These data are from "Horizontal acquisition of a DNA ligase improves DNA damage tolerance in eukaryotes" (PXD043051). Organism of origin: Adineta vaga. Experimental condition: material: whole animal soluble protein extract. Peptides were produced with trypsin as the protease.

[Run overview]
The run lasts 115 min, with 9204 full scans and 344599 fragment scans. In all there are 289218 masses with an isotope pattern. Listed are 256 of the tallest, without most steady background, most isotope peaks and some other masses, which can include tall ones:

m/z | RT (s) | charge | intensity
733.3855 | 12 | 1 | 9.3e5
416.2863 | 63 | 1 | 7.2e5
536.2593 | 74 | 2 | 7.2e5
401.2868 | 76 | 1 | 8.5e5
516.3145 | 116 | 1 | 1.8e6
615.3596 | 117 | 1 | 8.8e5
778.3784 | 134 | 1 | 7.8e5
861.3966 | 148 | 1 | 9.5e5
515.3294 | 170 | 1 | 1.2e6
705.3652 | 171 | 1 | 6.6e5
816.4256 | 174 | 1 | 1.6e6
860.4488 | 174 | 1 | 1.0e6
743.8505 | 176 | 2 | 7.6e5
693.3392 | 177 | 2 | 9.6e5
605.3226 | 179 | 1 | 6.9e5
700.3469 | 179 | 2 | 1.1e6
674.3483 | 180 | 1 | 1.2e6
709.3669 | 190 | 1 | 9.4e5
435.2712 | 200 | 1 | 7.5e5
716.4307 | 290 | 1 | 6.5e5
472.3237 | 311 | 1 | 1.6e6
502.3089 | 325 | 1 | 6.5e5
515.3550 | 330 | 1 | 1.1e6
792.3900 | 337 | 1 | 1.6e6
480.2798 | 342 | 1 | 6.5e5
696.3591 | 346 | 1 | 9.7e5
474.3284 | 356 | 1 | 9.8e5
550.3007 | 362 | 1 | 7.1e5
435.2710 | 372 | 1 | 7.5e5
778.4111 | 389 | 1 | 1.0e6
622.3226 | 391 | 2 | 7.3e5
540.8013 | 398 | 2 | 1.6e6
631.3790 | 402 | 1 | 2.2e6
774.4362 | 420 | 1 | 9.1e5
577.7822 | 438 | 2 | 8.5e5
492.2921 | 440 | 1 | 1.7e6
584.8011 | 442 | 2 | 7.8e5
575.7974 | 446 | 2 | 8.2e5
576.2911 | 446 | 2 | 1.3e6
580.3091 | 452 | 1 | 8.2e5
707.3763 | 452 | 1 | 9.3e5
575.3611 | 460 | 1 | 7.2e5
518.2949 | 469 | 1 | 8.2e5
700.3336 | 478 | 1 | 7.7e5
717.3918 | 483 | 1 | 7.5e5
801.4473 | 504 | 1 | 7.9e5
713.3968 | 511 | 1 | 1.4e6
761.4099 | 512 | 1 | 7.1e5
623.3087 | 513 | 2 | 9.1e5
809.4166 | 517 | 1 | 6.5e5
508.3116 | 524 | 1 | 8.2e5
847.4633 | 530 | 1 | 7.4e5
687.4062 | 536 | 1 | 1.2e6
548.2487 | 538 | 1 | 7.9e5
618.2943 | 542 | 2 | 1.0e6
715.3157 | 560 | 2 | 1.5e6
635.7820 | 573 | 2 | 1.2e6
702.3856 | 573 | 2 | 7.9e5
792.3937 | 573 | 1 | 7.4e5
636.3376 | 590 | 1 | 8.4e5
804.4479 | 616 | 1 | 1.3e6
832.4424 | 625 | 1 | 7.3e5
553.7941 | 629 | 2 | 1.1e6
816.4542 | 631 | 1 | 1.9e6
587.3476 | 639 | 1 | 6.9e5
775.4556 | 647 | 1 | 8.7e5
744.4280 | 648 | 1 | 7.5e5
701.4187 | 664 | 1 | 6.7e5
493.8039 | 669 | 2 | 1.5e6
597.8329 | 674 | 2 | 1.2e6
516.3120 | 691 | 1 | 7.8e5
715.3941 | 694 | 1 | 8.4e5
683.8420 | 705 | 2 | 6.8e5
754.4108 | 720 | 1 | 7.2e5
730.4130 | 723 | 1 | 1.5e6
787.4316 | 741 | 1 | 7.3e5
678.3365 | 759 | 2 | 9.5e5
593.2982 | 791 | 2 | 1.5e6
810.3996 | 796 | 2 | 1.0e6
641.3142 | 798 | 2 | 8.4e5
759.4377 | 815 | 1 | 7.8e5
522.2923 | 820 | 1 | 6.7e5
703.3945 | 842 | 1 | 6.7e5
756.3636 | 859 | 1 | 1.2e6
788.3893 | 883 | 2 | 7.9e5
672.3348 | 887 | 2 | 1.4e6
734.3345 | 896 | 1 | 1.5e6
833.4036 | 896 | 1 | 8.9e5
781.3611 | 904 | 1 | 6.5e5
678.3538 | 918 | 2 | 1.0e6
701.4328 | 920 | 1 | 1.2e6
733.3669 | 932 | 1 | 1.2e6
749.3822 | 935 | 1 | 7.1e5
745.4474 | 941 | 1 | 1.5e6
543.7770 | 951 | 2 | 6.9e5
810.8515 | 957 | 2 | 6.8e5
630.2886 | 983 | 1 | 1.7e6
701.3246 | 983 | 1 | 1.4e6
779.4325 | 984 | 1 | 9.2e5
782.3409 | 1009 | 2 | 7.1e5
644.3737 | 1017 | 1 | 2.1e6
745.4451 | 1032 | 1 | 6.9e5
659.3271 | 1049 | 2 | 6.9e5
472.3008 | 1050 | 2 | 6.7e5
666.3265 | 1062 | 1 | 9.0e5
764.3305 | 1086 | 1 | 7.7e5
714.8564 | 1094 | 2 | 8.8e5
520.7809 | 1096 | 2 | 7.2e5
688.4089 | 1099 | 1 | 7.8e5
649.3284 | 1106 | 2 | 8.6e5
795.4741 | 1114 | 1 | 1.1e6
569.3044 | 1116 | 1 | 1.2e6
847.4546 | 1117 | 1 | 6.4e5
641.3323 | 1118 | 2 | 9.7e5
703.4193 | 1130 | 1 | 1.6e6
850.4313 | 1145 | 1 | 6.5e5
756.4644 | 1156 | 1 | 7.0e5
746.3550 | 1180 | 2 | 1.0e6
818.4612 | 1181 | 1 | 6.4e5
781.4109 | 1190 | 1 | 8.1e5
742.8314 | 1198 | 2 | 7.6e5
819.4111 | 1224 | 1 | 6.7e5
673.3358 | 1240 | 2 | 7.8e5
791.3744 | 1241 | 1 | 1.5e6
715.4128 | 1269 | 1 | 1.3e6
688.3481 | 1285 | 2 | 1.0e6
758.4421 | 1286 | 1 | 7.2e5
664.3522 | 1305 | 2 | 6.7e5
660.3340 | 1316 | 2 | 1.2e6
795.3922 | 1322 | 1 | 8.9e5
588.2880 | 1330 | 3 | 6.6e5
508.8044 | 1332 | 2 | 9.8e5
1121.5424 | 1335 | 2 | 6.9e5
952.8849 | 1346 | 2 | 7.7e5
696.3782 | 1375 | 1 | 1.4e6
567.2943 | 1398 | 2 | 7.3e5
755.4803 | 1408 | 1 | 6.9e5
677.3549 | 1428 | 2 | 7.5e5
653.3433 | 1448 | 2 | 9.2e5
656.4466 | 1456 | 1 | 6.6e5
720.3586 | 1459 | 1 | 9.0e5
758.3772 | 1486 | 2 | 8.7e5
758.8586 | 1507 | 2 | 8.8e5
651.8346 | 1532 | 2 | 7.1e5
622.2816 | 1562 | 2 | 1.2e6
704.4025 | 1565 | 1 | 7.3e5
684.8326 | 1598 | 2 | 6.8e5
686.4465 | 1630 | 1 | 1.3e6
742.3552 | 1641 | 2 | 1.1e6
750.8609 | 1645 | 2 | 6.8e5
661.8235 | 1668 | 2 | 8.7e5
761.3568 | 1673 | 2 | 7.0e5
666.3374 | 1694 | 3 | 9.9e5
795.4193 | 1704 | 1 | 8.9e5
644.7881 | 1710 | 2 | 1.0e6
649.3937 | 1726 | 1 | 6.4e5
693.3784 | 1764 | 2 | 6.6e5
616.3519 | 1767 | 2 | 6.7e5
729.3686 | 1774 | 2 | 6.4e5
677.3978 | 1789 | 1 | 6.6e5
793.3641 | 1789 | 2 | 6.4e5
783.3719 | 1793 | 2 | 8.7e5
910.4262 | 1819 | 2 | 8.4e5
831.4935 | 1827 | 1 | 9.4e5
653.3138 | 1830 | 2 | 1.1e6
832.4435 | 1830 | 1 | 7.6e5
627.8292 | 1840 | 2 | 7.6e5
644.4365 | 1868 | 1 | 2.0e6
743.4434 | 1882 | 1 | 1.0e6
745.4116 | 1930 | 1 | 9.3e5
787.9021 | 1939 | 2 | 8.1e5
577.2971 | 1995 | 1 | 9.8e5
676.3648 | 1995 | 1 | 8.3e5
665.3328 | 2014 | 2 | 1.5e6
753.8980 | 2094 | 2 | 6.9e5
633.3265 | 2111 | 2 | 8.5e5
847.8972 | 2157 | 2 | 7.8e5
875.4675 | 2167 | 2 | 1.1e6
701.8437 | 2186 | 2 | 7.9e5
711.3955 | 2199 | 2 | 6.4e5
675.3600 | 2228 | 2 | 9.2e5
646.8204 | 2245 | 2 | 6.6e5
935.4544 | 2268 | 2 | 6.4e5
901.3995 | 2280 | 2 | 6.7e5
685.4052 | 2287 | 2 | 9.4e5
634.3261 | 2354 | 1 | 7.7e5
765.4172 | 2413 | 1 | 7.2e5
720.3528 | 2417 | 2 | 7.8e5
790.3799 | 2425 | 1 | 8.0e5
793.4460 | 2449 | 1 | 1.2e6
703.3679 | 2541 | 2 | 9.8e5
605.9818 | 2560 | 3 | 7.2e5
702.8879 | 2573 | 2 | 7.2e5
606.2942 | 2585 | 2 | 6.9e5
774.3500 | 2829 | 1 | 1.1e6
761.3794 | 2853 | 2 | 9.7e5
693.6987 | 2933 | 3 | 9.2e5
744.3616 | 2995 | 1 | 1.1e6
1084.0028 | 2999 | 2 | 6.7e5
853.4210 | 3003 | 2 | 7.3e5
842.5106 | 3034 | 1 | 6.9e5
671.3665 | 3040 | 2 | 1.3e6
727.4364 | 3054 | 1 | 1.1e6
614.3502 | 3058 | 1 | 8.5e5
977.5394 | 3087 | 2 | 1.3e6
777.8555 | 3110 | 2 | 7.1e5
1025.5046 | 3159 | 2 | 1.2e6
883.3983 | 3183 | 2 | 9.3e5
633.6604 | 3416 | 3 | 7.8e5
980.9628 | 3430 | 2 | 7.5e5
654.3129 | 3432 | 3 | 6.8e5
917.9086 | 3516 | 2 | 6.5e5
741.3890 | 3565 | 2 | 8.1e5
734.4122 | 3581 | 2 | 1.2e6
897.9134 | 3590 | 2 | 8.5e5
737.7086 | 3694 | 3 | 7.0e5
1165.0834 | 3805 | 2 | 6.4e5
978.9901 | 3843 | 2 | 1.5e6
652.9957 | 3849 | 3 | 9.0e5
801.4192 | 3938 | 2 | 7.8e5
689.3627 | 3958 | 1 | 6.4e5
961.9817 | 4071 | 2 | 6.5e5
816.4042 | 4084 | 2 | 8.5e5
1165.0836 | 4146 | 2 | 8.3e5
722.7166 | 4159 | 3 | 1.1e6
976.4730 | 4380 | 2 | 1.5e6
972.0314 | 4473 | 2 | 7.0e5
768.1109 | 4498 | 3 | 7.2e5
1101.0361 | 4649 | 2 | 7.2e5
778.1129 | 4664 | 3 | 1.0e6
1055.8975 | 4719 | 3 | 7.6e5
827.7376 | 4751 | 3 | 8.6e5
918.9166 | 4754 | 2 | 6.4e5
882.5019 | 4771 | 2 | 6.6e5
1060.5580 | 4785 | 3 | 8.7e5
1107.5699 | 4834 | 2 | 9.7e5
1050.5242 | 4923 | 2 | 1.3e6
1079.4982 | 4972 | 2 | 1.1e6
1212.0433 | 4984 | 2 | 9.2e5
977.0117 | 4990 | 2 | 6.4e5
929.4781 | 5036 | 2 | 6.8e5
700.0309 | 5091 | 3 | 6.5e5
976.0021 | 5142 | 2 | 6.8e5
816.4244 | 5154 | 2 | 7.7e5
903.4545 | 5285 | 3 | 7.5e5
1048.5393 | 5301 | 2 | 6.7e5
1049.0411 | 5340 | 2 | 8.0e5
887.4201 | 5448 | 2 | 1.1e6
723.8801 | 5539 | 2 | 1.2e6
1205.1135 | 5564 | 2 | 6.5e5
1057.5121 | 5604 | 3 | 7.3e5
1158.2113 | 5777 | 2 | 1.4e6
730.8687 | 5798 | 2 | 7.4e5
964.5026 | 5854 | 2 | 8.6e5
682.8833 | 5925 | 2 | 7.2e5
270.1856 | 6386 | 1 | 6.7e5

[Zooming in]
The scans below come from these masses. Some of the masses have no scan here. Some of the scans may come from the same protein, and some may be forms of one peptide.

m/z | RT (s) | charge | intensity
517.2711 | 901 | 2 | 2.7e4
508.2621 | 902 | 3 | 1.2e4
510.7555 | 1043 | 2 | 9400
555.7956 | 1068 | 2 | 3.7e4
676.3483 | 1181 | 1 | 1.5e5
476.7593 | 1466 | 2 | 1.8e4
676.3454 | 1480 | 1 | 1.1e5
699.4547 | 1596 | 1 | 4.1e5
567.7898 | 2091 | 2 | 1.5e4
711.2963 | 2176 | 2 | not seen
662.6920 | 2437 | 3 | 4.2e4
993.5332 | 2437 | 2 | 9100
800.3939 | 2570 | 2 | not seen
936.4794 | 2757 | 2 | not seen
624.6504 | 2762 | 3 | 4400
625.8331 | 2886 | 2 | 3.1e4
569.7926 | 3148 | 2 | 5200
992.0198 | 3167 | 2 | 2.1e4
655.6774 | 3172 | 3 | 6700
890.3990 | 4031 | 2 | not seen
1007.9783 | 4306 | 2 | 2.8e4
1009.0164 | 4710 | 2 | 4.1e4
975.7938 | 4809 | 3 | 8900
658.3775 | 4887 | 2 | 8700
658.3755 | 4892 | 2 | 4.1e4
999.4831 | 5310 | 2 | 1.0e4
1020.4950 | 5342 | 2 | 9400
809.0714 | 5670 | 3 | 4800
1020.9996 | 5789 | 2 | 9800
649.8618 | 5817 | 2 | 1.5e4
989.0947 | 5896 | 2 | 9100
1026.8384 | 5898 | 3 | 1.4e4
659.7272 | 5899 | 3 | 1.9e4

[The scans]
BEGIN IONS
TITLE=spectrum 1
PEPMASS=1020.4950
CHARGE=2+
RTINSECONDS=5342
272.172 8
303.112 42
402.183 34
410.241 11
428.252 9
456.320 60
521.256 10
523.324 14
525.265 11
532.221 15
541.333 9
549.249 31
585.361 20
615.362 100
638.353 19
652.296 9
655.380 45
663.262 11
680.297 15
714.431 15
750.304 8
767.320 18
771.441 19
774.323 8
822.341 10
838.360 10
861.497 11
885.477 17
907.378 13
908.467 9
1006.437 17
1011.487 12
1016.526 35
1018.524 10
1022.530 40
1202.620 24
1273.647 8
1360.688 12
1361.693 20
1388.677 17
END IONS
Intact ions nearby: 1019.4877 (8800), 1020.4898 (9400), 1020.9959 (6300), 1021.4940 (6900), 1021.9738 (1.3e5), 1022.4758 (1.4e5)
Shortlist:
1) NGMVFMSASVMNWEPIVK (very strong)
Annotation:
- b3, 303.112
- b4, 402.183
- y4, 456.320
- a5, 521.256
- b5-NH3, 532.221
- b5, 549.249
- y5, 585.361
- a6, 652.296
- b6-NH3, 663.262
- b6, 680.297
- b7-NH3, 750.304
- b7, 767.320
- y6, 771.441
- b8, 838.360
- y7, 885.477
- b9-H2O, 907.378
- b10-H2O, 1006.437
- parent-H2O^2, 1011.487
- y8, 1016.526
- y10, 1202.620
- y11, 1273.647
- y12, 1360.688
- y12 isotope, 1361.693

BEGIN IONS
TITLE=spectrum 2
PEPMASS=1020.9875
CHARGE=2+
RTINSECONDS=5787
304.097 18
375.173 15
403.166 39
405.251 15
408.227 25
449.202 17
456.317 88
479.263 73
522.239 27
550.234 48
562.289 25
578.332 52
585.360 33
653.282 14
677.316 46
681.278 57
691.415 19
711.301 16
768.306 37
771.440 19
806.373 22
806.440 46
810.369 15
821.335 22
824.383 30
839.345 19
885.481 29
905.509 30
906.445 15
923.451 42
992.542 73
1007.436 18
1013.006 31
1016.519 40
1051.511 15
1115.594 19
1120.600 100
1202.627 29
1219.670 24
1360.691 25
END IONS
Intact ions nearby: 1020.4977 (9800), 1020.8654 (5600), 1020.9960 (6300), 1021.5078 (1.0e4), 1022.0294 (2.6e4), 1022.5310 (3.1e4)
Compared with scan 1, this peptide measures about 0.98 Da heavier. Recurring here: that scan's y4, y5, y6, y7, y8, y10 and y12. Moved by the same mass: that scan's b3 to 304.097, b4 to 403.166, b5 to 550.234, b6 to 681.278, b7 to 768.306.
Shortlist:
1) N[+0.9840]GMVFMSASVMNWEPIVK (very strong)
Annotation:
- b3, 304.097
- a4, 375.173
- b4, 403.166
- y4, 456.317
- a5, 522.239
- b5, 550.234
- y5, 585.360
- a6, 653.282
- b6, 681.278
- b7, 768.306
- y6, 771.440
- b8-H2O, 821.335
- b8, 839.345
- y7, 885.481
- b10-H2O, 1007.436
- y8, 1016.519
- y9, 1115.594
- y10, 1202.627
- y12, 1360.691

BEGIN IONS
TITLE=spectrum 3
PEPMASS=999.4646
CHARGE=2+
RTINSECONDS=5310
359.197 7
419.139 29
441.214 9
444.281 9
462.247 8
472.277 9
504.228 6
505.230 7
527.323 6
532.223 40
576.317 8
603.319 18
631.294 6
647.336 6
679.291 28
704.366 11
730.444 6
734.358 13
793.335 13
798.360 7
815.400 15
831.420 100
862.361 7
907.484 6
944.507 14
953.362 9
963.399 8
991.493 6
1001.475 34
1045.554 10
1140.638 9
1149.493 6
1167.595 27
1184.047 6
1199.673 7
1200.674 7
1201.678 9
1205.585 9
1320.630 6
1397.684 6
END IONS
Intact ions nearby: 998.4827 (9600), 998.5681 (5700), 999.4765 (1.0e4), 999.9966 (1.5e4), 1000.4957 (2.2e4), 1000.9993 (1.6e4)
Shortlist:
1) [-17.0265]-QFC[+57.0215]IFNC[+57.0215]TLPSNASIDK (very strong)
Annotation:
- b3, 419.139
- a4, 504.228
- b4, 532.223
- y6, 647.336
- b5, 679.291
- b6, 793.335
- y8, 831.420
- y9, 944.507
- b7, 953.362
- y10, 1045.554
- b9-H2O, 1149.493
- y11, 1205.585

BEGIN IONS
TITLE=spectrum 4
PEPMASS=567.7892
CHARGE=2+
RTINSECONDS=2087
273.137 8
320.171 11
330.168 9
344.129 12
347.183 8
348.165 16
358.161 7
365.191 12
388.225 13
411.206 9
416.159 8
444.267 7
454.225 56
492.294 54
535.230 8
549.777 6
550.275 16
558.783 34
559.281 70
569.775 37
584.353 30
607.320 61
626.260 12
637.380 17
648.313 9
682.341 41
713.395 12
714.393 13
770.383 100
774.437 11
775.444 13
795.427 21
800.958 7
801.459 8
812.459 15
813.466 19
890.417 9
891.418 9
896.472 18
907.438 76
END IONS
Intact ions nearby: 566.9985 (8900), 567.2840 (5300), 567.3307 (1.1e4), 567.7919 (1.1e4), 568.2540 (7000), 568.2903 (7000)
Shortlist:
1) QVHYDFGLR (very strong)
Annotation:
- b3-H2O, 347.183
- b3-NH3, 348.165
- b3, 365.191
- HYD internal, 416.159
- y7^2, 454.225
- y4, 492.294
- parent-H2O^2, 558.783
- parent-NH3^2, 559.281
- y5, 607.320
- b5-NH3, 626.260
- y6, 770.383
- y7-NH3, 890.417
- y7-NH3 isotope, 891.418
- y7, 907.438
Apparently also in the isolation window: VNGRPLHLVEPQALR, charge 3, m/z 567.00; its peaks: y5 584.353, b6 637.380, y6 713.395, b7 774.437, y7 812.459

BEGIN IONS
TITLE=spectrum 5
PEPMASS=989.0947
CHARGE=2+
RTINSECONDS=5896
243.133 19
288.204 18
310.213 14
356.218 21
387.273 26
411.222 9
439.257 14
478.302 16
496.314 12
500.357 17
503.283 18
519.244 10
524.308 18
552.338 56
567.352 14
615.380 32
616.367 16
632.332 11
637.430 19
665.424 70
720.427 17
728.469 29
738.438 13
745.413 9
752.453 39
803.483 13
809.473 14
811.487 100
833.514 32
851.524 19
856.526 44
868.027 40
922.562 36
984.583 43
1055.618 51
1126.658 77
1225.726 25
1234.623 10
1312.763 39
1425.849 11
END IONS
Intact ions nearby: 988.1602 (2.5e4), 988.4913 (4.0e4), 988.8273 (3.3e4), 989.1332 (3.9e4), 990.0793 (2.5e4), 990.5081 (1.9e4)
Shortlist:
1) IELPVLSVAAQQIDIVLR (very strong)
Annotation:
- b2, 243.133
- y2, 288.204
- LPV internal, 310.213
- b3, 356.218
- y3, 387.273
- ELPV internal, 439.257
- PVLSV internal, 496.314
- y4, 500.357
- b5, 552.338
- PVLSVA internal, 567.352
- y5, 615.380
- a6, 637.430
- b6, 665.424
- y6, 728.469
- b7, 752.453
- y15^2, 811.487
- b8-H2O, 833.514
- b8, 851.524
- y7, 856.526
- y16^2, 868.027
- b9, 922.562
- y8, 984.583
- y9, 1055.618
- y10, 1126.658
- y11, 1225.726
- y12, 1312.763
- y13, 1425.849

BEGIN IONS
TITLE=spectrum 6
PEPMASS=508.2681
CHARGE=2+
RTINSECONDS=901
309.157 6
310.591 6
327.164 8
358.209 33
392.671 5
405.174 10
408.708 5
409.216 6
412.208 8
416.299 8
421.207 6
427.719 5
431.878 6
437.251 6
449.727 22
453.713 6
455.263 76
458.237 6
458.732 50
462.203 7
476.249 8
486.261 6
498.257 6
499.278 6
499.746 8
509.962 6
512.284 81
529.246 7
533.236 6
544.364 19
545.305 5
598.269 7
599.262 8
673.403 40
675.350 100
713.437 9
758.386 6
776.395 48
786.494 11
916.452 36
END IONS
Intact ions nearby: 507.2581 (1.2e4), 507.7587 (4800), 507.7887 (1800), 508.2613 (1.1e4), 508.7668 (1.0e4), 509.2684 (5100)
Shortlist:
1) VGT[-18.0106]TYGPPGGK (strong)
Annotation:
- GPPG internal, 309.157
- y4, 358.209
- y10-H2O^2, 449.727
- y5, 455.263
- y10^2, 458.732
- parent-NH3^2, 499.746
- y6, 512.284
- y7, 675.350
- y8-H2O, 758.386
- y8, 776.395
- y10, 916.452

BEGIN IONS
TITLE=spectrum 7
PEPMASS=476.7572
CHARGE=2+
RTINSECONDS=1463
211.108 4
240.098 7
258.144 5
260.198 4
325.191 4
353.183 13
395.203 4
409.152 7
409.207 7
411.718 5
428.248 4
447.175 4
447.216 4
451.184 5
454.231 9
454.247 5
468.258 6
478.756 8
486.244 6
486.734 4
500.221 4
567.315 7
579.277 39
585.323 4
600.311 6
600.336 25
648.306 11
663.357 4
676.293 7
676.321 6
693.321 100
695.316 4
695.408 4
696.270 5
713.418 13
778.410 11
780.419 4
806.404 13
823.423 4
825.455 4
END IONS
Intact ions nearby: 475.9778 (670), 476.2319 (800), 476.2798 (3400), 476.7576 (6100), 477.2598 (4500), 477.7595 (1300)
Shortlist:
1) QE[-18.0106]LPENLK (strong)
Annotation:
- b2, 240.098
- y2, 260.198
- a3, 325.191
- b3, 353.183
- LPEN internal, 454.231
- b5, 579.277
- y5, 600.336
- b6-NH3, 676.293
- b6, 693.321
- y6-H2O, 695.408
- y6, 713.418
- a7, 778.410
- b7, 806.404

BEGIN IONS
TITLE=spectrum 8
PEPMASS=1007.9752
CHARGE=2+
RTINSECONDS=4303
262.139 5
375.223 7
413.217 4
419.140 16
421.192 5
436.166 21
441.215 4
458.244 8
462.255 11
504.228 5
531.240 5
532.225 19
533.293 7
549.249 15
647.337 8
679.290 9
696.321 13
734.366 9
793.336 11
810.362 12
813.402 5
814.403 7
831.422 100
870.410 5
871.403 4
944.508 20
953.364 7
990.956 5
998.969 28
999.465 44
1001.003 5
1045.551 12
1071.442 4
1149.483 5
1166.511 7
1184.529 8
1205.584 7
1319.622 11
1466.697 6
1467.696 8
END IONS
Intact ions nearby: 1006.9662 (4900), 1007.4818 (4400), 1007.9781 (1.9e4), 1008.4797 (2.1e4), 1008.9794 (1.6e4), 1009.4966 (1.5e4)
Compared with scan 3, the neutral mass is about 17.02 Da heavier. Recurring here: that scan's y6, y8, y9, y10 and y11. Moved by the same mass: that scan's b3 to 436.166, b4 to 549.249, b5 to 696.321, b6 to 810.362.
Shortlist:
1) QFC[+57.0215]IFNC[+57.0215]TLPSNASIDK (very strong)
Annotation:
- y2, 262.139
- y3, 375.223
- b3-NH3, 419.140
- FC[+57.0215]I internal, 421.192
- b3, 436.166
- y4, 462.255
- b4-H2O, 531.240
- b4-NH3, 532.225
- y5, 533.293
- b4, 549.249
- y6, 647.337
- b5-NH3, 679.290
- b5, 696.321
- y7, 734.366
- b6-NH3, 793.336
- b6, 810.362
- y8-H2O, 813.402
- y8-NH3, 814.403
- y8, 831.422
- y15^2, 870.410
- y9, 944.508
- b7-NH3, 953.364
- parent-H2O^2, 998.969
- parent-NH3^2, 999.465
- y10, 1045.551
- b8, 1071.442
- b9-H2O, 1166.511
- b9, 1184.529
- y11, 1205.584
- y12, 1319.622
- y13, 1466.697
- y13 isotope, 1467.696

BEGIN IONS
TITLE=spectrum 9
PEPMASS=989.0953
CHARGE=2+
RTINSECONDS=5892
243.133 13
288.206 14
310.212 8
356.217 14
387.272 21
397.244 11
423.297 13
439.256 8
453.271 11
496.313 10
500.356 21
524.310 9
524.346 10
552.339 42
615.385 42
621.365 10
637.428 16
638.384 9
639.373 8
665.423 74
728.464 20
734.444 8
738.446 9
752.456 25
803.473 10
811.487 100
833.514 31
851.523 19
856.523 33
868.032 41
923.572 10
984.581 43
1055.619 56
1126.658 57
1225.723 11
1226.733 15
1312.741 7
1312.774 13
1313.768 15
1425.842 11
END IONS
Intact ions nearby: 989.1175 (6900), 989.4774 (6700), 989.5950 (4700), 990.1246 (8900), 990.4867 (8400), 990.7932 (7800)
The same precursor as scan 5 and at about the same time. Shared peaks include scan 5's y7, y8, y9, y10, y11, y13, y15^2 and y16^2.
Shortlist:
1) IELPVLSVAAQQIDIVLR (very strong)
Annotation:
- b2, 243.133
- y2, 288.206
- LPV internal, 310.212
- b3, 356.217
- y3, 387.272
- PVLS internal, 397.244
- LPVL internal, 423.297
- ELPV internal, 439.256
- b4, 453.271
- PVLSV internal, 496.313
- y4, 500.356
- a5, 524.346
- b5, 552.339
- y5, 615.385
- a6, 637.428
- b6, 665.423
- y6, 728.464
- b7-H2O, 734.444
- b7, 752.456
- y15^2, 811.487
- b8-H2O, 833.514
- b8, 851.523
- y7, 856.523
- y16^2, 868.032
- y8, 984.581
- y9, 1055.619
- y10, 1126.658
- y11, 1225.723
- y11 isotope, 1226.733
- y13, 1425.842

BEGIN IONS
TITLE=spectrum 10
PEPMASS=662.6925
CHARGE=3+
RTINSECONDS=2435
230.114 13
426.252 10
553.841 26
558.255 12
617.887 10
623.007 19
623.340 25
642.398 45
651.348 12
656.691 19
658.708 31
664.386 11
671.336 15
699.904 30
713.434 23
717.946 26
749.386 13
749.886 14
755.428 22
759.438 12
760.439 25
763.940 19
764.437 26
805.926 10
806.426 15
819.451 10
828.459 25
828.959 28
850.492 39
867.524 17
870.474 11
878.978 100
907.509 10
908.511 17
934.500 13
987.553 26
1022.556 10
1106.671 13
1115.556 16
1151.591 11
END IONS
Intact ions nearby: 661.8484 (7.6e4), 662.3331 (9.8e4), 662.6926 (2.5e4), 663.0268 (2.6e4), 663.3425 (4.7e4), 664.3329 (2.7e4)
Shortlist:
1) TQTEQAQLVHHAPWVLK (very strong)
Annotation:
- b2, 230.114
- y5, 642.398
- parent-H2O^3, 656.691
- y11^2, 664.386
- y12^2, 699.904
- y6, 713.434
- y13-NH3^2, 755.428
- y13^2, 763.940
- y13^2 isotope, 764.437
- y14-H2O^2, 819.451
- y14^2, 828.459
- y14^2 isotope, 828.959
- y7, 850.492
- y15^2, 878.978
- y16-NH3^2, 934.500
- y8, 987.553

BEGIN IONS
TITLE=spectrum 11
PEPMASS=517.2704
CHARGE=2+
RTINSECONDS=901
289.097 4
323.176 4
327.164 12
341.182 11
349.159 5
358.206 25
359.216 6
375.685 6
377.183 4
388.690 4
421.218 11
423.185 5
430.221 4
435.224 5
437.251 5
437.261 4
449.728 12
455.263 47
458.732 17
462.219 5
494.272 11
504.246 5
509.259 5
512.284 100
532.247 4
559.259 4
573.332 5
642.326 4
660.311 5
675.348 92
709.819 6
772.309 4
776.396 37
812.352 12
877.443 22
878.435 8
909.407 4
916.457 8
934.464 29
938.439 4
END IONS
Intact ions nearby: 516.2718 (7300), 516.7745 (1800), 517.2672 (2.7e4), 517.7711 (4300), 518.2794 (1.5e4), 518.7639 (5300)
Compared with scan 6, the neutral mass is about 18.00 Da heavier. Recurring here: scan 6's y4, y5, y6, y7 and y8. Moved by the same mass: scan 6's y10 to 934.464.
Shortlist:
1) VGTTYGPPGGK (very strong)
Annotation:
- b4-H2O, 341.182
- y4, 358.206
- GTTY internal, 423.185
- y9-H2O^2, 430.221
- y5, 455.263
- y10-H2O^2, 458.732
- b5-H2O, 504.246
- y6, 512.284
- y7, 675.348
- y8, 776.396
- y9, 877.443
- y10-H2O, 916.457
- y10, 934.464

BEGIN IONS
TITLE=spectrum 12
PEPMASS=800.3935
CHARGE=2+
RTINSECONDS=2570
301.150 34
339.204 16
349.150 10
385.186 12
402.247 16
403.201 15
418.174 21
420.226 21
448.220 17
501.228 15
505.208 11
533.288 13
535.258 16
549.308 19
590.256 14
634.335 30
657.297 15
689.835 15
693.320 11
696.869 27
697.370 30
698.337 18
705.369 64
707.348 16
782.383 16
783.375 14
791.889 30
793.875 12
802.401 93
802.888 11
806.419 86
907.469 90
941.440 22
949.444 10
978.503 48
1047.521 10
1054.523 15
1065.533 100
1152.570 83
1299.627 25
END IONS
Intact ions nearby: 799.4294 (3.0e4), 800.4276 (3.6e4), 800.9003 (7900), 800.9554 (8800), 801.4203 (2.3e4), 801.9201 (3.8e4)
Shortlist:
1) SVNFSSATTATMVQR (very strong)
Annotation:
- b3, 301.150
- NFS internal, 349.150
- y3, 402.247
- ATMV internal, 403.201
- a4, 420.226
- b4, 448.220
- y4, 533.288
- b5, 535.258
- y5, 634.335
- b7, 693.320
- y13-H2O^2, 698.337
- y6, 705.369
- y13^2, 707.348
- parent-NH3^2, 791.889
- y7, 806.419
- y8, 907.469
- y9, 978.503
- y10-H2O, 1047.521
- y10, 1065.533
- y11, 1152.570
- y12, 1299.627

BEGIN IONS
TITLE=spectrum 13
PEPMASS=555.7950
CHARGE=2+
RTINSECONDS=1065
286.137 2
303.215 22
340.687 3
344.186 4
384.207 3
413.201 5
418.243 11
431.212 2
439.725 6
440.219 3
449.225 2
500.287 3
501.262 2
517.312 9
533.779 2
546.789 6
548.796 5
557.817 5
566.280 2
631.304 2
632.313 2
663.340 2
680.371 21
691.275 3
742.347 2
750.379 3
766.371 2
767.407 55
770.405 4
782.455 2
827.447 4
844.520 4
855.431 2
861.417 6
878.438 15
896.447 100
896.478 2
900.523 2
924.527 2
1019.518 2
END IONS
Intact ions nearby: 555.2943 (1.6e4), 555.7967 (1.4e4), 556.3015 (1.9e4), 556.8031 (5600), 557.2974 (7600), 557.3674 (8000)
Shortlist:
1) TIESYVDKR (very strong)
Annotation:
- y2, 303.215
- y5^2, 340.687
- b3, 344.186
- y6^2, 384.207
- b4-H2O, 413.201
- y3, 418.243
- b4, 431.212
- y7-H2O^2, 439.725
- y7-NH3^2, 440.219
- y4-NH3, 500.287
- y4, 517.312
- parent-H2O^2, 546.789
- y5-NH3, 663.340
- y5, 680.371
- y6-NH3, 750.379
- y6, 767.407
- y7-H2O, 878.438
- y7, 896.447

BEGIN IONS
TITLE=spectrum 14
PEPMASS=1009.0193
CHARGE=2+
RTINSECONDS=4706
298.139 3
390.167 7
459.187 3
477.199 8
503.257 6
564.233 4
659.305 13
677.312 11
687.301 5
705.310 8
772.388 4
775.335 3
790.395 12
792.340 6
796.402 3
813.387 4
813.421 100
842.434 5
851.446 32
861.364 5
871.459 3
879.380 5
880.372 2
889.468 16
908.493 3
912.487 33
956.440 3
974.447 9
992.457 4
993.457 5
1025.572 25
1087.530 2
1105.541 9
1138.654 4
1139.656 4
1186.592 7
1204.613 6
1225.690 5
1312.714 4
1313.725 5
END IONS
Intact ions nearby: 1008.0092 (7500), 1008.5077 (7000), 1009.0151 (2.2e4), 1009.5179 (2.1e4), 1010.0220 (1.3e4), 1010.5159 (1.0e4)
Shortlist:
1) DSIPEYSSILVPNVDNVR (strong)
Annotation:
- b3-H2O, 298.139
- PEY internal, 390.167
- PEYS internal, 477.199
- y4, 503.257
- PEYSS internal, 564.233
- a6, 677.312
- b6-H2O, 687.301
- b6, 705.310
- b7, 792.340
- y7-NH3, 796.402
- y7, 813.421
- y15-H2O^2, 842.434
- y15^2, 851.446
- b8-H2O, 861.364
- b8, 879.380
- y8, 912.487
- b9-H2O, 974.447
- b9, 992.457
- b9 isotope, 993.457
- y9, 1025.572
- b10-H2O, 1087.530
- b10, 1105.541
- y10, 1138.654
- y10 isotope, 1139.656
- b11-H2O, 1186.592
- b11, 1204.613
- y11, 1225.690
- y12, 1312.714
- y12 isotope, 1313.725

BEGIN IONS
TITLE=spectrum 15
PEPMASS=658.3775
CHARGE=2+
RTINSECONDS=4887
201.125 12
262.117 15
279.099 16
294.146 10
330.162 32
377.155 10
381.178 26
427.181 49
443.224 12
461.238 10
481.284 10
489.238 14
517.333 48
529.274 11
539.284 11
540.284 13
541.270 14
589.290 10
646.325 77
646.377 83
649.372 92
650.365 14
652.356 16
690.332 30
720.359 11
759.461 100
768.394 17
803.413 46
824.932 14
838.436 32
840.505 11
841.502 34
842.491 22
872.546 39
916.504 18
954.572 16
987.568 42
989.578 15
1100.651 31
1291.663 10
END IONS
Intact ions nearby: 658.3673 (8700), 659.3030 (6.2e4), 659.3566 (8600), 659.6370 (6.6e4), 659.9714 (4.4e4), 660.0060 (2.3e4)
Shortlist:
1) QSLDLLEGLISK (very strong)
Annotation:
- SL internal, 201.125
- b4-NH3, 427.181
- y5, 517.333
- b5-H2O, 539.284
- y6, 646.377
- parent-H2O^2, 649.372
- y7, 759.461
- b8-H2O, 838.436
- y8, 872.546
- y9, 987.568
- y10, 1100.651

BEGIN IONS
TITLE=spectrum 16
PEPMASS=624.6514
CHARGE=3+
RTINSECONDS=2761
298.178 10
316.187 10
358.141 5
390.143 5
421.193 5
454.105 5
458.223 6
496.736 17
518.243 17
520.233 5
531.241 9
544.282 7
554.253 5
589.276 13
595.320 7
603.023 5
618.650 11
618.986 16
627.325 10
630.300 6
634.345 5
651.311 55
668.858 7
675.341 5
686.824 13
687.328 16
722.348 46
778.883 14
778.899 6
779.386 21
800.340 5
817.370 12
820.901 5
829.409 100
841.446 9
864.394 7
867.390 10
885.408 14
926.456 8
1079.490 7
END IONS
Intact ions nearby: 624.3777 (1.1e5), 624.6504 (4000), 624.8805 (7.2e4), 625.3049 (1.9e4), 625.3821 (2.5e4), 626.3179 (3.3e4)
Shortlist:
1) TLTLANGDRIPMAPNC[+57.0215]K (very strong)
Annotation:
- b3-H2O, 298.178
- b3, 316.187
- y3, 421.193
- y4, 518.243
- y5, 589.276
- parent-H2O^3, 618.650
- parent-NH3^3, 618.986
- b13-H2O^2, 668.858
- y12^2, 686.824
- y12^2 isotope, 687.328
- y13^2, 722.348
- y14^2, 778.883
- y14^2 isotope, 779.386
- y7-NH3, 800.340
- y7, 817.370
- y15-NH3^2, 820.901
- y15^2, 829.409

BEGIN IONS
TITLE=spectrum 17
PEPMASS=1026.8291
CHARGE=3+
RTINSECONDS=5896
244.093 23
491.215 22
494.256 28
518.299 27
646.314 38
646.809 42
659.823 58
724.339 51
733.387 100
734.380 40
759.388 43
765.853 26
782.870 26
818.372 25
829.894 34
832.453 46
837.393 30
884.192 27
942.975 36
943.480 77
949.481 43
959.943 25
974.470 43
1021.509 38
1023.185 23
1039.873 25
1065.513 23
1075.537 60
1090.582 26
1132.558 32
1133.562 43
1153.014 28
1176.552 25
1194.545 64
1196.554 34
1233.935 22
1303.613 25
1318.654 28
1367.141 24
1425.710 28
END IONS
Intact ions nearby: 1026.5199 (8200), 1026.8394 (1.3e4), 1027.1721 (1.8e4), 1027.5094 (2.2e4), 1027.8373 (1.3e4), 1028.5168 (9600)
Shortlist:
1) MTIFIDDINMPIINEWGDQVTNEITR (strong)
Annotation:
- NE internal, 244.093
- FIDD internal, 491.215
- y4, 518.299
- y11^2, 659.823
- y12^2, 724.339
- y6, 733.387
- b7-H2O, 818.372
- y7, 832.453
- y16^2, 942.975
- y8-NH3, 943.480
- b8, 949.481
- y18^2, 1065.513
- y9, 1075.537
- y10, 1132.558
- y10 isotope, 1133.562
- b10-H2O, 1176.552
- b10, 1194.545
- y11, 1318.654
- y23^2, 1367.141

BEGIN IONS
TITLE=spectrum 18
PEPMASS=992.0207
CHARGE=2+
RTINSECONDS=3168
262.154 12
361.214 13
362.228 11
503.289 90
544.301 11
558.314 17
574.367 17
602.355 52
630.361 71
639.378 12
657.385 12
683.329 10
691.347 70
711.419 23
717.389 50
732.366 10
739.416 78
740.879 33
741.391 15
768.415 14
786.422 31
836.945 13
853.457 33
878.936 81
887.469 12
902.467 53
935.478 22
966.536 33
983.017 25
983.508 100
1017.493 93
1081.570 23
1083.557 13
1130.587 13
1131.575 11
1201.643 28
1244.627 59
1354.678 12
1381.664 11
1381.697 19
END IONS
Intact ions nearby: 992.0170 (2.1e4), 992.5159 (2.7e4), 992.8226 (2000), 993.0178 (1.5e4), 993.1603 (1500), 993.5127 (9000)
Shortlist:
1) IIFEVHNIDNASPATVSR (strong)
2) LIFEVHNIDNASPATVSR (very weak)
Annotation, taking the likeliest candidate:
- y2, 262.154
- b4, 503.289
- b5, 602.355
- y6, 630.361
- y13^2, 691.347
- a6, 711.419
- y7, 717.389
- y14-NH3^2, 732.366
- b6, 739.416
- y14^2, 740.879
- b7, 853.457
- y16^2, 878.936
- y9, 902.467
- y17^2, 935.478
- b8, 966.536
- parent-H2O^2, 983.017
- parent-NH3^2, 983.508
- y10, 1017.493
- b9, 1081.570
- y11, 1130.587
- y12, 1244.627
- y13, 1381.697

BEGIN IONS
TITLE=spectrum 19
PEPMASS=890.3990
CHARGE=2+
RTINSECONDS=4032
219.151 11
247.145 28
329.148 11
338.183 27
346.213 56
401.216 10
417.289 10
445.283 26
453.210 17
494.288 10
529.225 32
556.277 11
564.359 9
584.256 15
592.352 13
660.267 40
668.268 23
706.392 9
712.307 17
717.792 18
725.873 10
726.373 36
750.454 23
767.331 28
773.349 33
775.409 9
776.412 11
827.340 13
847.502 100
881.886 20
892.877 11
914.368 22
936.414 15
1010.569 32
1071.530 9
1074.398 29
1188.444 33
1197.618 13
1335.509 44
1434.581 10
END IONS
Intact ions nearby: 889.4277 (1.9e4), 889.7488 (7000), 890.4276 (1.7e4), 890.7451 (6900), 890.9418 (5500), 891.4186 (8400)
Shortlist:
1) FVVVFNC[+57.0215]SDQMDYR (very strong)
Annotation:
- a2, 219.151
- b2, 247.145
- y2, 338.183
- b3, 346.213
- a4, 417.289
- b4, 445.283
- y3, 453.210
- a5, 564.359
- y4, 584.256
- b5, 592.352
- y10^2, 668.268
- b6, 706.392
- y5, 712.307
- y11^2, 717.792
- y12^2, 767.331
- y6, 827.340
- parent-NH3^2, 881.886
- y7, 914.368
- y8, 1074.398
- y9, 1188.444
- y10, 1335.509
- y11, 1434.581

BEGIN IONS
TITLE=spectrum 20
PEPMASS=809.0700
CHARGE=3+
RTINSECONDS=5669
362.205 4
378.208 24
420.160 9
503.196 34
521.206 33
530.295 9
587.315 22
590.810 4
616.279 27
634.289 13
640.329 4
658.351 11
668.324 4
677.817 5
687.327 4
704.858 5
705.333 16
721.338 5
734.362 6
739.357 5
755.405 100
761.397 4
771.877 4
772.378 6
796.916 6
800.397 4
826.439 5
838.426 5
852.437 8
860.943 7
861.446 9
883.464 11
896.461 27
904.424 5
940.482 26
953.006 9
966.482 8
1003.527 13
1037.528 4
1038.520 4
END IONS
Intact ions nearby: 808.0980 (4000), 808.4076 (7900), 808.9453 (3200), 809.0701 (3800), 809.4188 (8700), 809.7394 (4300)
Shortlist:
1) C[+39.9949]YITLAQALHMSLGGAPAGPAGTGK (moderate)
Annotation:
- y4, 362.205
- y9^2, 378.208
- b3, 420.160
- b4-H2O, 503.196
- b4, 521.206
- y6, 530.295
- y7, 587.315
- b5-H2O, 616.279
- b5, 634.289
- y8, 658.351
- b12-H2O^2, 677.817
- y16^2, 704.858
- b6, 705.333
- b13-H2O^2, 734.362
- y9, 755.405
- y17^2, 761.397
- b14^2, 771.877
- b14^2 isotope, 772.378
- y18^2, 796.916
- y10, 826.439
- y19-NH3^2, 852.437
- y19^2, 860.943
- y19^2 isotope, 861.446
- y11, 883.464
- y20^2, 896.461
- b8, 904.424
- y12, 940.482
- y21^2, 953.006
- y22^2, 1003.527

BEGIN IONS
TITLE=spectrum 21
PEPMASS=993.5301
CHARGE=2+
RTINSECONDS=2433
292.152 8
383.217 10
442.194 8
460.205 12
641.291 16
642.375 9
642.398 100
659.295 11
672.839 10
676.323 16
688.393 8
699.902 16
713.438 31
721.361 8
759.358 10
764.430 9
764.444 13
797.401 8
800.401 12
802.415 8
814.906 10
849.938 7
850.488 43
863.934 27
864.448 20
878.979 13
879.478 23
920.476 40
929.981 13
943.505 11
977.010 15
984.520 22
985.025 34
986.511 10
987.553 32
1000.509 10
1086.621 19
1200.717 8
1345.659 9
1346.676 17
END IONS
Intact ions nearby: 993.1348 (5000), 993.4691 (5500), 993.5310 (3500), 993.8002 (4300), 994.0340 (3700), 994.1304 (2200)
Same neutral mass as scan 10, at another charge and at about the same time. The peaks in common include that scan's y5, y6, y7, y8, y12^2 and y15^2.
Shortlist:
1) TQTEQAQLVHHAPWVLK (very strong)
Annotation:
- b4-H2O, 442.194
- b4, 460.205
- b6-H2O, 641.291
- y5, 642.398
- b6, 659.295
- b12^2, 672.839
- y12^2, 699.902
- y6, 713.438
- b13^2, 721.361
- y7, 850.488
- b15^2, 863.934
- y15^2, 878.979
- y15^2 isotope, 879.478
- b16^2, 920.476
- parent-H2O^2, 984.520
- parent-NH3^2, 985.025
- y8, 987.553
- y9, 1086.621

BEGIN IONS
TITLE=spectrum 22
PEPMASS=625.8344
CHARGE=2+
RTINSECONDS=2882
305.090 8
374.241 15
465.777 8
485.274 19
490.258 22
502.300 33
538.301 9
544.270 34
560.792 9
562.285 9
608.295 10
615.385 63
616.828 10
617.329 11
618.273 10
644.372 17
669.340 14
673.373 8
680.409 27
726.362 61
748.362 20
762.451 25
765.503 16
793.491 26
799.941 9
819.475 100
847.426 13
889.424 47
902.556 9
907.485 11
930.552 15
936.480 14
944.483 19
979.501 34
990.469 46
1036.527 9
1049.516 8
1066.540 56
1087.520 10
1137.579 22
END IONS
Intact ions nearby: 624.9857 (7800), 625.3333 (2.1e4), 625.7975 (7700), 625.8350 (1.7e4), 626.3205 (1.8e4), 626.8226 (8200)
Shortlist:
1) LASC[+57.0215]GFLQNIK (very strong)
Annotation:
- y3, 374.241
- y4-NH3, 485.274
- y8^2, 490.258
- y4, 502.300
- y5, 615.385
- parent-H2O^2, 616.828
- parent-H2O^2 isotope, 617.329
- b6-H2O, 618.273
- y6, 762.451
- y7, 819.475
- y8, 979.501
- y9-NH3, 1049.516
- y9, 1066.540
- b10-NH3, 1087.520
- y10, 1137.579
Apparently also in the isolation window: YPTYGMSLYR, charge 2, m/z 625.80; its peaks: y4 538.301, y5 669.340, y6 726.362, y7 889.424, y8 990.469

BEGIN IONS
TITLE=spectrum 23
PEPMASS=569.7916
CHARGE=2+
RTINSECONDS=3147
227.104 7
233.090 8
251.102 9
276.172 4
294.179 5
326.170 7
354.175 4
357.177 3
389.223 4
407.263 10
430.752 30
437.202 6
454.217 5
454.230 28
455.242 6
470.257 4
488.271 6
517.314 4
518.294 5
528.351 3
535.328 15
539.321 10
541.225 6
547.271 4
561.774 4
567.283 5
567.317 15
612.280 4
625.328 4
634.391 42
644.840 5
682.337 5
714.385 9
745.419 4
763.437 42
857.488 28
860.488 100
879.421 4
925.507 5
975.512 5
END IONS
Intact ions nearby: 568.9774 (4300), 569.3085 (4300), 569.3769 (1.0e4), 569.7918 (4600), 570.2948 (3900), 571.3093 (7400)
Shortlist:
1) YDPEVQLFK (very strong)
Annotation:
- PE internal, 227.104
- a2, 251.102
- y2-H2O, 276.172
- y2, 294.179
- PEV internal, 326.170
- EVQ internal, 357.177
- y3, 407.263
- y7^2, 430.752
- PEVQ internal, 454.230
- y8^2, 488.271
- y4-H2O, 517.314
- y4-NH3, 518.294
- y4, 535.328
- PEVQL internal, 567.317
- y5, 634.391
- PEVQLF internal, 714.385
- y6-H2O, 745.419
- y6, 763.437
- y7, 860.488
- y8, 975.512

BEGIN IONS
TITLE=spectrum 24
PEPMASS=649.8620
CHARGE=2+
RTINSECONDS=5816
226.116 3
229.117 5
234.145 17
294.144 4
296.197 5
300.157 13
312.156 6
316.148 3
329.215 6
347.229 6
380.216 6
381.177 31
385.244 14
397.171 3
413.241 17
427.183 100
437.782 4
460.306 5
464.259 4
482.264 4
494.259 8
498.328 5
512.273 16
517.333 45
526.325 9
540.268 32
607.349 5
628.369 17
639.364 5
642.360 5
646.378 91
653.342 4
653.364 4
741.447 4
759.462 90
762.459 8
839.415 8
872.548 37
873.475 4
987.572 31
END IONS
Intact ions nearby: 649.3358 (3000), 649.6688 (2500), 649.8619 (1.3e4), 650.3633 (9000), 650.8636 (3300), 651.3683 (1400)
Against scan 15, this peptide measures about 17.03 Da lighter. Shared peaks include scan 15's y5, y6, y7, y8 and y9.
Shortlist:
1) [-17.0265]-QSLDLLEGLISK (very strong)
Annotation:
- LD internal, 229.117
- y2, 234.145
- b3-H2O, 294.144
- LEG internal, 300.157
- b3, 312.156
- SLD internal, 316.148
- y3-H2O, 329.215
- y3, 347.229
- LLEG internal, 413.241
- b4, 427.183
- a5, 512.273
- y5, 517.333
- b5, 540.268
- y6-H2O, 628.369
- y6, 646.378
- y7-H2O, 741.447
- y7, 759.462
- b8, 839.415
- y8, 872.548
- y9, 987.572

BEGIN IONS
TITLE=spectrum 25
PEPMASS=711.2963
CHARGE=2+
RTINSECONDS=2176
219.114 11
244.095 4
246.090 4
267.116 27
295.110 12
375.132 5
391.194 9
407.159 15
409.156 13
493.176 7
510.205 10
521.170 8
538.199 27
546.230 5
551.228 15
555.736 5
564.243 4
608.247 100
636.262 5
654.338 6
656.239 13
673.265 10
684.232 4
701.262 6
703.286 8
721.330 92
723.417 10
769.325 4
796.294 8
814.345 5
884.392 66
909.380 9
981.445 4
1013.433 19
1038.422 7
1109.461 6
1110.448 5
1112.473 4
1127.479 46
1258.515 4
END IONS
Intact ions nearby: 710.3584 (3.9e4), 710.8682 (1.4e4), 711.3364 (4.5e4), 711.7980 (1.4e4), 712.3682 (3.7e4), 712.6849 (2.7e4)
Shortlist:
1) YMNEYLGC[+57.0215]TDR (very strong)
Annotation:
- NE internal, 244.095
- MN internal, 246.090
- a2, 267.116
- b2, 295.110
- MNE internal, 375.132
- y3, 391.194
- NEY internal, 407.159
- b3, 409.156
- a4, 510.205
- b4-NH3, 521.170
- b4, 538.199
- y4, 551.228
- y9-NH3^2, 555.736
- y9^2, 564.243
- y5, 608.247
- a5, 673.265
- b5-NH3, 684.232
- b5, 701.262
- y6, 721.330
- b6, 814.345
- y7, 884.392
- y8, 1013.433
- y9-H2O, 1109.461
- y9-NH3, 1110.448
- y9, 1127.479
- y10, 1258.515

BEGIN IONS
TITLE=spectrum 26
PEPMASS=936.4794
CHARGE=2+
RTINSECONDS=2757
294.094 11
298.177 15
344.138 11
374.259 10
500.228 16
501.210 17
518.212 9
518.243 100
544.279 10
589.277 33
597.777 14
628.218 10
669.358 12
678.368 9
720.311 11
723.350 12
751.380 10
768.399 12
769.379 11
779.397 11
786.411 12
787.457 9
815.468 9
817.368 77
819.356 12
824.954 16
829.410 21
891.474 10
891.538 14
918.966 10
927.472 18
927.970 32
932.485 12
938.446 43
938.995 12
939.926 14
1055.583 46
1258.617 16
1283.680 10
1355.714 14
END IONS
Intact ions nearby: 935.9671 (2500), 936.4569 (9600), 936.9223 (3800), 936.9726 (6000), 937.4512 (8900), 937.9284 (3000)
Same neutral mass as scan 16, at another charge and at about the same time. The peaks in common include scan 16's y4, y5, y7 and y15^2.
Shortlist:
1) TLTLANGDRIPMAPNC[+57.0215]K (strong)
Annotation:
- b3-H2O, 298.177
- y4-H2O, 500.228
- y4-NH3, 501.210
- y4, 518.243
- y5, 589.277
- b13-NH3^2, 669.358
- y6, 720.311
- b8-H2O, 768.399
- b8-NH3, 769.379
- b8, 786.411
- y7, 817.368
- y15^2, 829.410
- parent-H2O^2, 927.472
- parent-NH3^2, 927.970
- b10, 1055.583
- y11, 1258.617
- b12, 1283.680

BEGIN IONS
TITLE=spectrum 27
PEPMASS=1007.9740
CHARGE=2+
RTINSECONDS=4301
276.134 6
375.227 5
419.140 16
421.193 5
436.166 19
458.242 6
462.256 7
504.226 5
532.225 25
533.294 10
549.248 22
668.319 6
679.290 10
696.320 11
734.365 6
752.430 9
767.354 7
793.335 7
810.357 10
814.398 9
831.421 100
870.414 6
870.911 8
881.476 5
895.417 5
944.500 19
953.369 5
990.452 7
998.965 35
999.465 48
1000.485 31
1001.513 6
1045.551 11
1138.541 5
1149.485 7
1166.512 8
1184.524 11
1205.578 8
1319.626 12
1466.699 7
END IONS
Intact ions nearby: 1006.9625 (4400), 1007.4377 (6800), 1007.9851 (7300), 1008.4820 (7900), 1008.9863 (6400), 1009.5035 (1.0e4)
The same precursor as scan 8 and at about the same time. Recurring here: that scan's y7, y8, y9, y10, y11, y12, y13 and y15^2.
Shortlist:
1) QFC[+57.0215]IFNC[+57.0215]TLPSNASIDK (very strong)
Annotation:
- b2, 276.134
- y3, 375.227
- b3-NH3, 419.140
- FC[+57.0215]I internal, 421.193
- b3, 436.166
- y4, 462.256
- b4-NH3, 532.225
- y5, 533.294
- b4, 549.248
- a5, 668.319
- b5-NH3, 679.290
- b5, 696.320
- y7, 734.365
- b6-NH3, 793.335
- b6, 810.357
- y8-NH3, 814.398
- y8, 831.421
- y15^2, 870.414
- y15^2 isotope, 870.911
- y9, 944.500
- b7-NH3, 953.369
- parent-H2O^2, 998.965
- parent-NH3^2, 999.465
- y10, 1045.551
- b9-H2O, 1166.512
- b9, 1184.524
- y11, 1205.578
- y12, 1319.626
- y13, 1466.699

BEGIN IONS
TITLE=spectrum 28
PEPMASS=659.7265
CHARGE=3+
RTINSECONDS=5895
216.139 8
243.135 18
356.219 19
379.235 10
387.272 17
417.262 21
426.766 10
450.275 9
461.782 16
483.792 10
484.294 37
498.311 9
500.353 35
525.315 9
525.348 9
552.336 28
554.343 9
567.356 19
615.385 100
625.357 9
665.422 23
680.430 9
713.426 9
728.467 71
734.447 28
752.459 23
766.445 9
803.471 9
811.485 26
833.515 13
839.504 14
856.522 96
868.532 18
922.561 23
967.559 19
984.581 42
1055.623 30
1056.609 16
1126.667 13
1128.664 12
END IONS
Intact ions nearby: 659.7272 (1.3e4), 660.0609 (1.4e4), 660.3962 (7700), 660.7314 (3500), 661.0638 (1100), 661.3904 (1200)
The same neutral mass as scan 5, in a different charge state and at about the same time. Shared peaks include that scan's y4, y5, y6, y7, y8, y9, y10 and y15^2.
Shortlist:
1) IELPVLSVAAQQIDIVLR (very strong)
Annotation:
- b2, 243.135
- b3, 356.219
- y3, 387.272
- y8-H2O^2, 483.792
- y4, 500.353
- b5, 552.336
- y5, 615.385
- b6, 665.422
- y13^2, 713.426
- y6, 728.467
- b7-H2O, 734.447
- b7, 752.459
- y15^2, 811.485
- b8-H2O, 833.515
- y7-NH3, 839.504
- y7, 856.522
- b9, 922.561
- y8-NH3, 967.559
- y8, 984.581
- y9, 1055.623
- y10, 1126.667

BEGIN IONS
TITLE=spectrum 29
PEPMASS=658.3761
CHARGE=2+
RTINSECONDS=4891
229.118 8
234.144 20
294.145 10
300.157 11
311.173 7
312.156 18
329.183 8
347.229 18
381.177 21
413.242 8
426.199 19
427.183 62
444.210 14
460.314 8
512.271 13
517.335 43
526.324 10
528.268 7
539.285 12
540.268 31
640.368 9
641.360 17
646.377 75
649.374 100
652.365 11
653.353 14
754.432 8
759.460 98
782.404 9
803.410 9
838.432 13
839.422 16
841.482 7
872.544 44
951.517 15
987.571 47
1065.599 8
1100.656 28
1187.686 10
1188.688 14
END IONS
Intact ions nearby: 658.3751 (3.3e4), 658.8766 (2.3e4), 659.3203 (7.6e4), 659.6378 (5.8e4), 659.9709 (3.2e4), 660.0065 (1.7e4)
The same precursor as scan 15 and at about the same time. Recurring here: scan 15's y5, y6, y7, y8, y9 and y10.
Shortlist:
1) QSLDLLEGLISK (very strong)
Annotation:
- LD internal, 229.118
- y2, 234.144
- LEG internal, 300.157
- b3-H2O, 311.173
- b3-NH3, 312.156
- b3, 329.183
- y3, 347.229
- LLEG internal, 413.242
- b4-H2O, 426.199
- b4-NH3, 427.183
- b4, 444.210
- y4, 460.314
- y5, 517.335
- b5-H2O, 539.285
- b5-NH3, 540.268
- y6, 646.377
- parent-H2O^2, 649.374
- b6-H2O, 652.365
- b6-NH3, 653.353
- y7, 759.460
- b8-H2O, 838.432
- b8-NH3, 839.422
- y8, 872.544
- b9-H2O, 951.517
- y9, 987.571
- y10, 1100.656
- y11, 1187.686
- y11 isotope, 1188.688

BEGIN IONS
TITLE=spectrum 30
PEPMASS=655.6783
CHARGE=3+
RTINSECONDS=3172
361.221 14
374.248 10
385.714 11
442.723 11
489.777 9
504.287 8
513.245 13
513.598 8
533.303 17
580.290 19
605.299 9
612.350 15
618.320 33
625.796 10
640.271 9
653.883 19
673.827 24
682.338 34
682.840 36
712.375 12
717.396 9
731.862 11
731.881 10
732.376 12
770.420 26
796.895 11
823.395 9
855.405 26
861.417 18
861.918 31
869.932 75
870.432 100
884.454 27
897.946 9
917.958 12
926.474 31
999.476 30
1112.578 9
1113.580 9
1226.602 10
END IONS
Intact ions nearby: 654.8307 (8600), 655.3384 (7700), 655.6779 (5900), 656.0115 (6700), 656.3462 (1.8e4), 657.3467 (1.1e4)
Relative to scan 18, the neutral mass is about 18.01 Da lighter. Shifted by that mass: scan 18's y6 to 612.350, y9 to 884.454, y10 to 999.476, y11 to 1112.578, y12 to 1226.602.
Shortlist:
1) IIFEVHNIDNASPAT[-18.0106]VSR (moderate)
2) IIFEVHNIDNAS[-18.0106]PATVSR (very weak)
3) IIFEVHNIDNASPATVS[-18.0106]R (very weak)
Annotation, taking the likeliest candidate:
- y3, 361.221
- b3, 374.248
- y8^2, 385.714
- FEVH internal, 513.245
- y16^3, 580.290
- y12-NH3^2, 605.299
- y6, 612.350
- y13-NH3^2, 673.827
- y13^2, 682.338
- y13^2 isotope, 682.840
- y14^2, 731.881
- y14^2 isotope, 732.376
- y8, 770.420
- y16-NH3^2, 861.417
- y16-NH3^2 isotope, 861.918
- y16^2, 869.932
- y16^2 isotope, 870.432
- y9, 884.454
- y17-NH3^2, 917.958
- y17^2, 926.474
- y10, 999.476
- y11, 1112.578
- y11 isotope, 1113.580
- y12, 1226.602

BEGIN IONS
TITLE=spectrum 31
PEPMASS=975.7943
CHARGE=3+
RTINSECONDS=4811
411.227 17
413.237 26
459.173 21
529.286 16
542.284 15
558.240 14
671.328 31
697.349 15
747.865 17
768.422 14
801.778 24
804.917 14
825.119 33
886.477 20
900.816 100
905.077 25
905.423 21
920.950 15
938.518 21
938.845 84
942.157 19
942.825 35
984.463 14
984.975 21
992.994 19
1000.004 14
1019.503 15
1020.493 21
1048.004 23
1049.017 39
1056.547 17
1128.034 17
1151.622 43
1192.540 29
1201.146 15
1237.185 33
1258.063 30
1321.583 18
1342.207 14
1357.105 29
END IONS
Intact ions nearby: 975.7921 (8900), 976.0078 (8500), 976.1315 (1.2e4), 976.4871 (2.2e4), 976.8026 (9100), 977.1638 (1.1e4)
Shortlist:
1) IVAEEEC[+57.0215]GAQ[-17.0265]PAATMQAEPYFVDFLR (very weak)
2) IVAEEEC[+57.0215]GAQPAATMQ[-17.0265]AEPYFVDFLR (very weak)
Annotation, taking the likeliest candidate:
- b4, 413.237
- AEEE internal, 459.173
- b5, 542.284
- b6, 671.328
- y24^3, 905.077
- y18^2, 1019.503
- y19^2, 1048.004
- y8, 1056.547
- y20^2, 1128.034
- y21^2, 1192.540
- y23^2, 1321.583
- y24^2, 1357.105

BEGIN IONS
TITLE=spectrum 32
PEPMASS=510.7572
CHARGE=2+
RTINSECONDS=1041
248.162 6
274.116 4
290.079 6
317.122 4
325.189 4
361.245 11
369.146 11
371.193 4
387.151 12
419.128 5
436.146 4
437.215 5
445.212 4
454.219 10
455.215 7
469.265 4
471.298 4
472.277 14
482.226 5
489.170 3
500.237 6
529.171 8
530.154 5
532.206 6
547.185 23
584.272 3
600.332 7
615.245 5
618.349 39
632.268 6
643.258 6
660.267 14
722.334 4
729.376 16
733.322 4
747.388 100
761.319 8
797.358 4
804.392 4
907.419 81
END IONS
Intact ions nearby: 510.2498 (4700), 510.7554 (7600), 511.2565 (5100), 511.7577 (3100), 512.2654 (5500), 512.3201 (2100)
Shortlist:
1) LC[+57.0215]EEQLTK (very strong)
Annotation:
- y2, 248.162
- C[+57.0215]E internal, 290.079
- y3, 361.245
- EQL internal, 371.193
- EEQ internal, 387.151
- y7-H2O^2, 445.212
- y7^2, 454.219
- y4-H2O, 471.298
- y4-NH3, 472.277
- EEQL internal, 500.237
- b4, 532.206
- C[+57.0215]EEQ internal, 547.185
- y5-H2O, 600.332
- y5, 618.349
- a5, 632.268
- b5, 660.267
- y6-H2O, 729.376
- y6, 747.388
- y7, 907.419

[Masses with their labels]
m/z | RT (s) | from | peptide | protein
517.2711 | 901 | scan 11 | VGTTYGPPGGK | AAA+ ATPase domain-containing protein (A0A813XL64)
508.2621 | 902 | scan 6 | VGT[-18.0106]TYGPPGGK | AAA+ ATPase domain-containing protein (A0A813XL64)
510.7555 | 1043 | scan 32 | LC[+57.0215]EEQLTK | AAA+ ATPase domain-containing protein (A0A813XL64)
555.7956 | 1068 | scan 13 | TIESYVDKR | AAA+ ATPase domain-containing protein (A0A813XL64)
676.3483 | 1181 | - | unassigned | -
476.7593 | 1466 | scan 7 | QE[-18.0106]LPENLK | AAA+ ATPase domain-containing protein (A0A813XL64)
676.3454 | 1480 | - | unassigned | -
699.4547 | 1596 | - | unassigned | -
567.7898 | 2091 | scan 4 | QVHYDFGLR | AAA+ ATPase domain-containing protein (A0A813XL64)
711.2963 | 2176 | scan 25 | YMNEYLGC[+57.0215]TDR | AAA+ ATPase domain-containing protein (A0A813XL64)
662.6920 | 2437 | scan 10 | TQTEQAQLVHHAPWVLK | AAA+ ATPase domain-containing protein (A0A813XL64)
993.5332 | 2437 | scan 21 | TQTEQAQLVHHAPWVLK | AAA+ ATPase domain-containing protein (A0A813XL64)
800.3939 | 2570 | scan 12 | SVNFSSATTATMVQR | AAA+ ATPase domain-containing protein (A0A813XL64)
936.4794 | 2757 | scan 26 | TLTLANGDRIPMAPNC[+57.0215]K | AAA+ ATPase domain-containing protein (A0A813XL64)
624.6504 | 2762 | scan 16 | TLTLANGDRIPMAPNC[+57.0215]K | AAA+ ATPase domain-containing protein (A0A813XL64)
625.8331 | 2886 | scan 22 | LASC[+57.0215]GFLQNIK | AAA+ ATPase domain-containing protein (A0A813XL64)
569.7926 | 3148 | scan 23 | YDPEVQLFK | AAA+ ATPase domain-containing protein (A0A813XL64)
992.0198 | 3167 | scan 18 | IIFEVHNIDNASPATVSR | AAA+ ATPase domain-containing protein (A0A813XL64)
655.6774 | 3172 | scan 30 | IIFEVHNIDNASPAT[-18.0106]VSR (uncertain) | AAA+ ATPase domain-containing protein (A0A813XL64), if the peptide is right
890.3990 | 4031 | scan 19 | FVVVFNC[+57.0215]SDQMDYR | AAA+ ATPase domain-containing protein (A0A813XL64)
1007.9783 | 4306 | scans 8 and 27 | QFC[+57.0215]IFNC[+57.0215]TLPSNASIDK | AAA+ ATPase domain-containing protein (A0A813XL64)
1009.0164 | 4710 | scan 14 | DSIPEYSSILVPNVDNVR | AAA+ ATPase domain-containing protein (A0A813XL64)
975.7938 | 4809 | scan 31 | IVAEEEC[+57.0215]GAQ[-17.0265]PAATMQAEPYFVDFLR (only a guess) | AAA+ ATPase domain-containing protein (A0A813XL64), if the peptide is right
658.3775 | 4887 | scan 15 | QSLDLLEGLISK | AAA+ ATPase domain-containing protein (A0A813XL64)
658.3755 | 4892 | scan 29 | QSLDLLEGLISK | AAA+ ATPase domain-containing protein (A0A813XL64)
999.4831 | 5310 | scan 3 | [-17.0265]-QFC[+57.0215]IFNC[+57.0215]TLPSNASIDK | AAA+ ATPase domain-containing protein (A0A813XL64)
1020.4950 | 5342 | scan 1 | NGMVFMSASVMNWEPIVK | AAA+ ATPase domain-containing protein (A0A813XL64)
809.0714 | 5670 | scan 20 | C[+39.9949]YITLAQALHMSLGGAPAGPAGTGK (uncertain) | AAA+ ATPase domain-containing protein (A0A813XL64), if the peptide is right
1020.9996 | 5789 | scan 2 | N[+0.9840]GMVFMSASVMNWEPIVK | AAA+ ATPase domain-containing protein (A0A813XL64)
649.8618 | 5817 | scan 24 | [-17.0265]-QSLDLLEGLISK | AAA+ ATPase domain-containing protein (A0A813XL64)
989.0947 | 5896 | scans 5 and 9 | IELPVLSVAAQQIDIVLR | AAA+ ATPase domain-containing protein (A0A813XL64)
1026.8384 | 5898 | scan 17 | MTIFIDDINMPIINEWGDQVTNEITR | AAA+ ATPase domain-containing protein (A0A813XL64)
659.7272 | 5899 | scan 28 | IELPVLSVAAQQIDIVLR | AAA+ ATPase domain-containing protein (A0A813XL64)

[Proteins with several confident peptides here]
- Scans 1, 2, 3, 4, 5, 6, 7, 8, 9, 10, 11, 12, 13, 14, 15, 16, 17, 18, 19, 21, 22, 23, 24, 25, 26, 27, 28, 29 and 32: 19 peptides of AAA+ ATPase domain-containing protein (EDS130_LOCUS8074, A0A813XL64, Adineta ricciae). These scans cover residues 1927-1937, 1985-1998, 2022-2039, 2076-2083, 2104-2114, 2125-2141, 2213-2229, 2343-2395, 2442-2453, 2534-2551, 2587-2630, 2632-2657 and 2703-2719 of its 5078 residues. Scans 20, 30 and 31 may belong here too.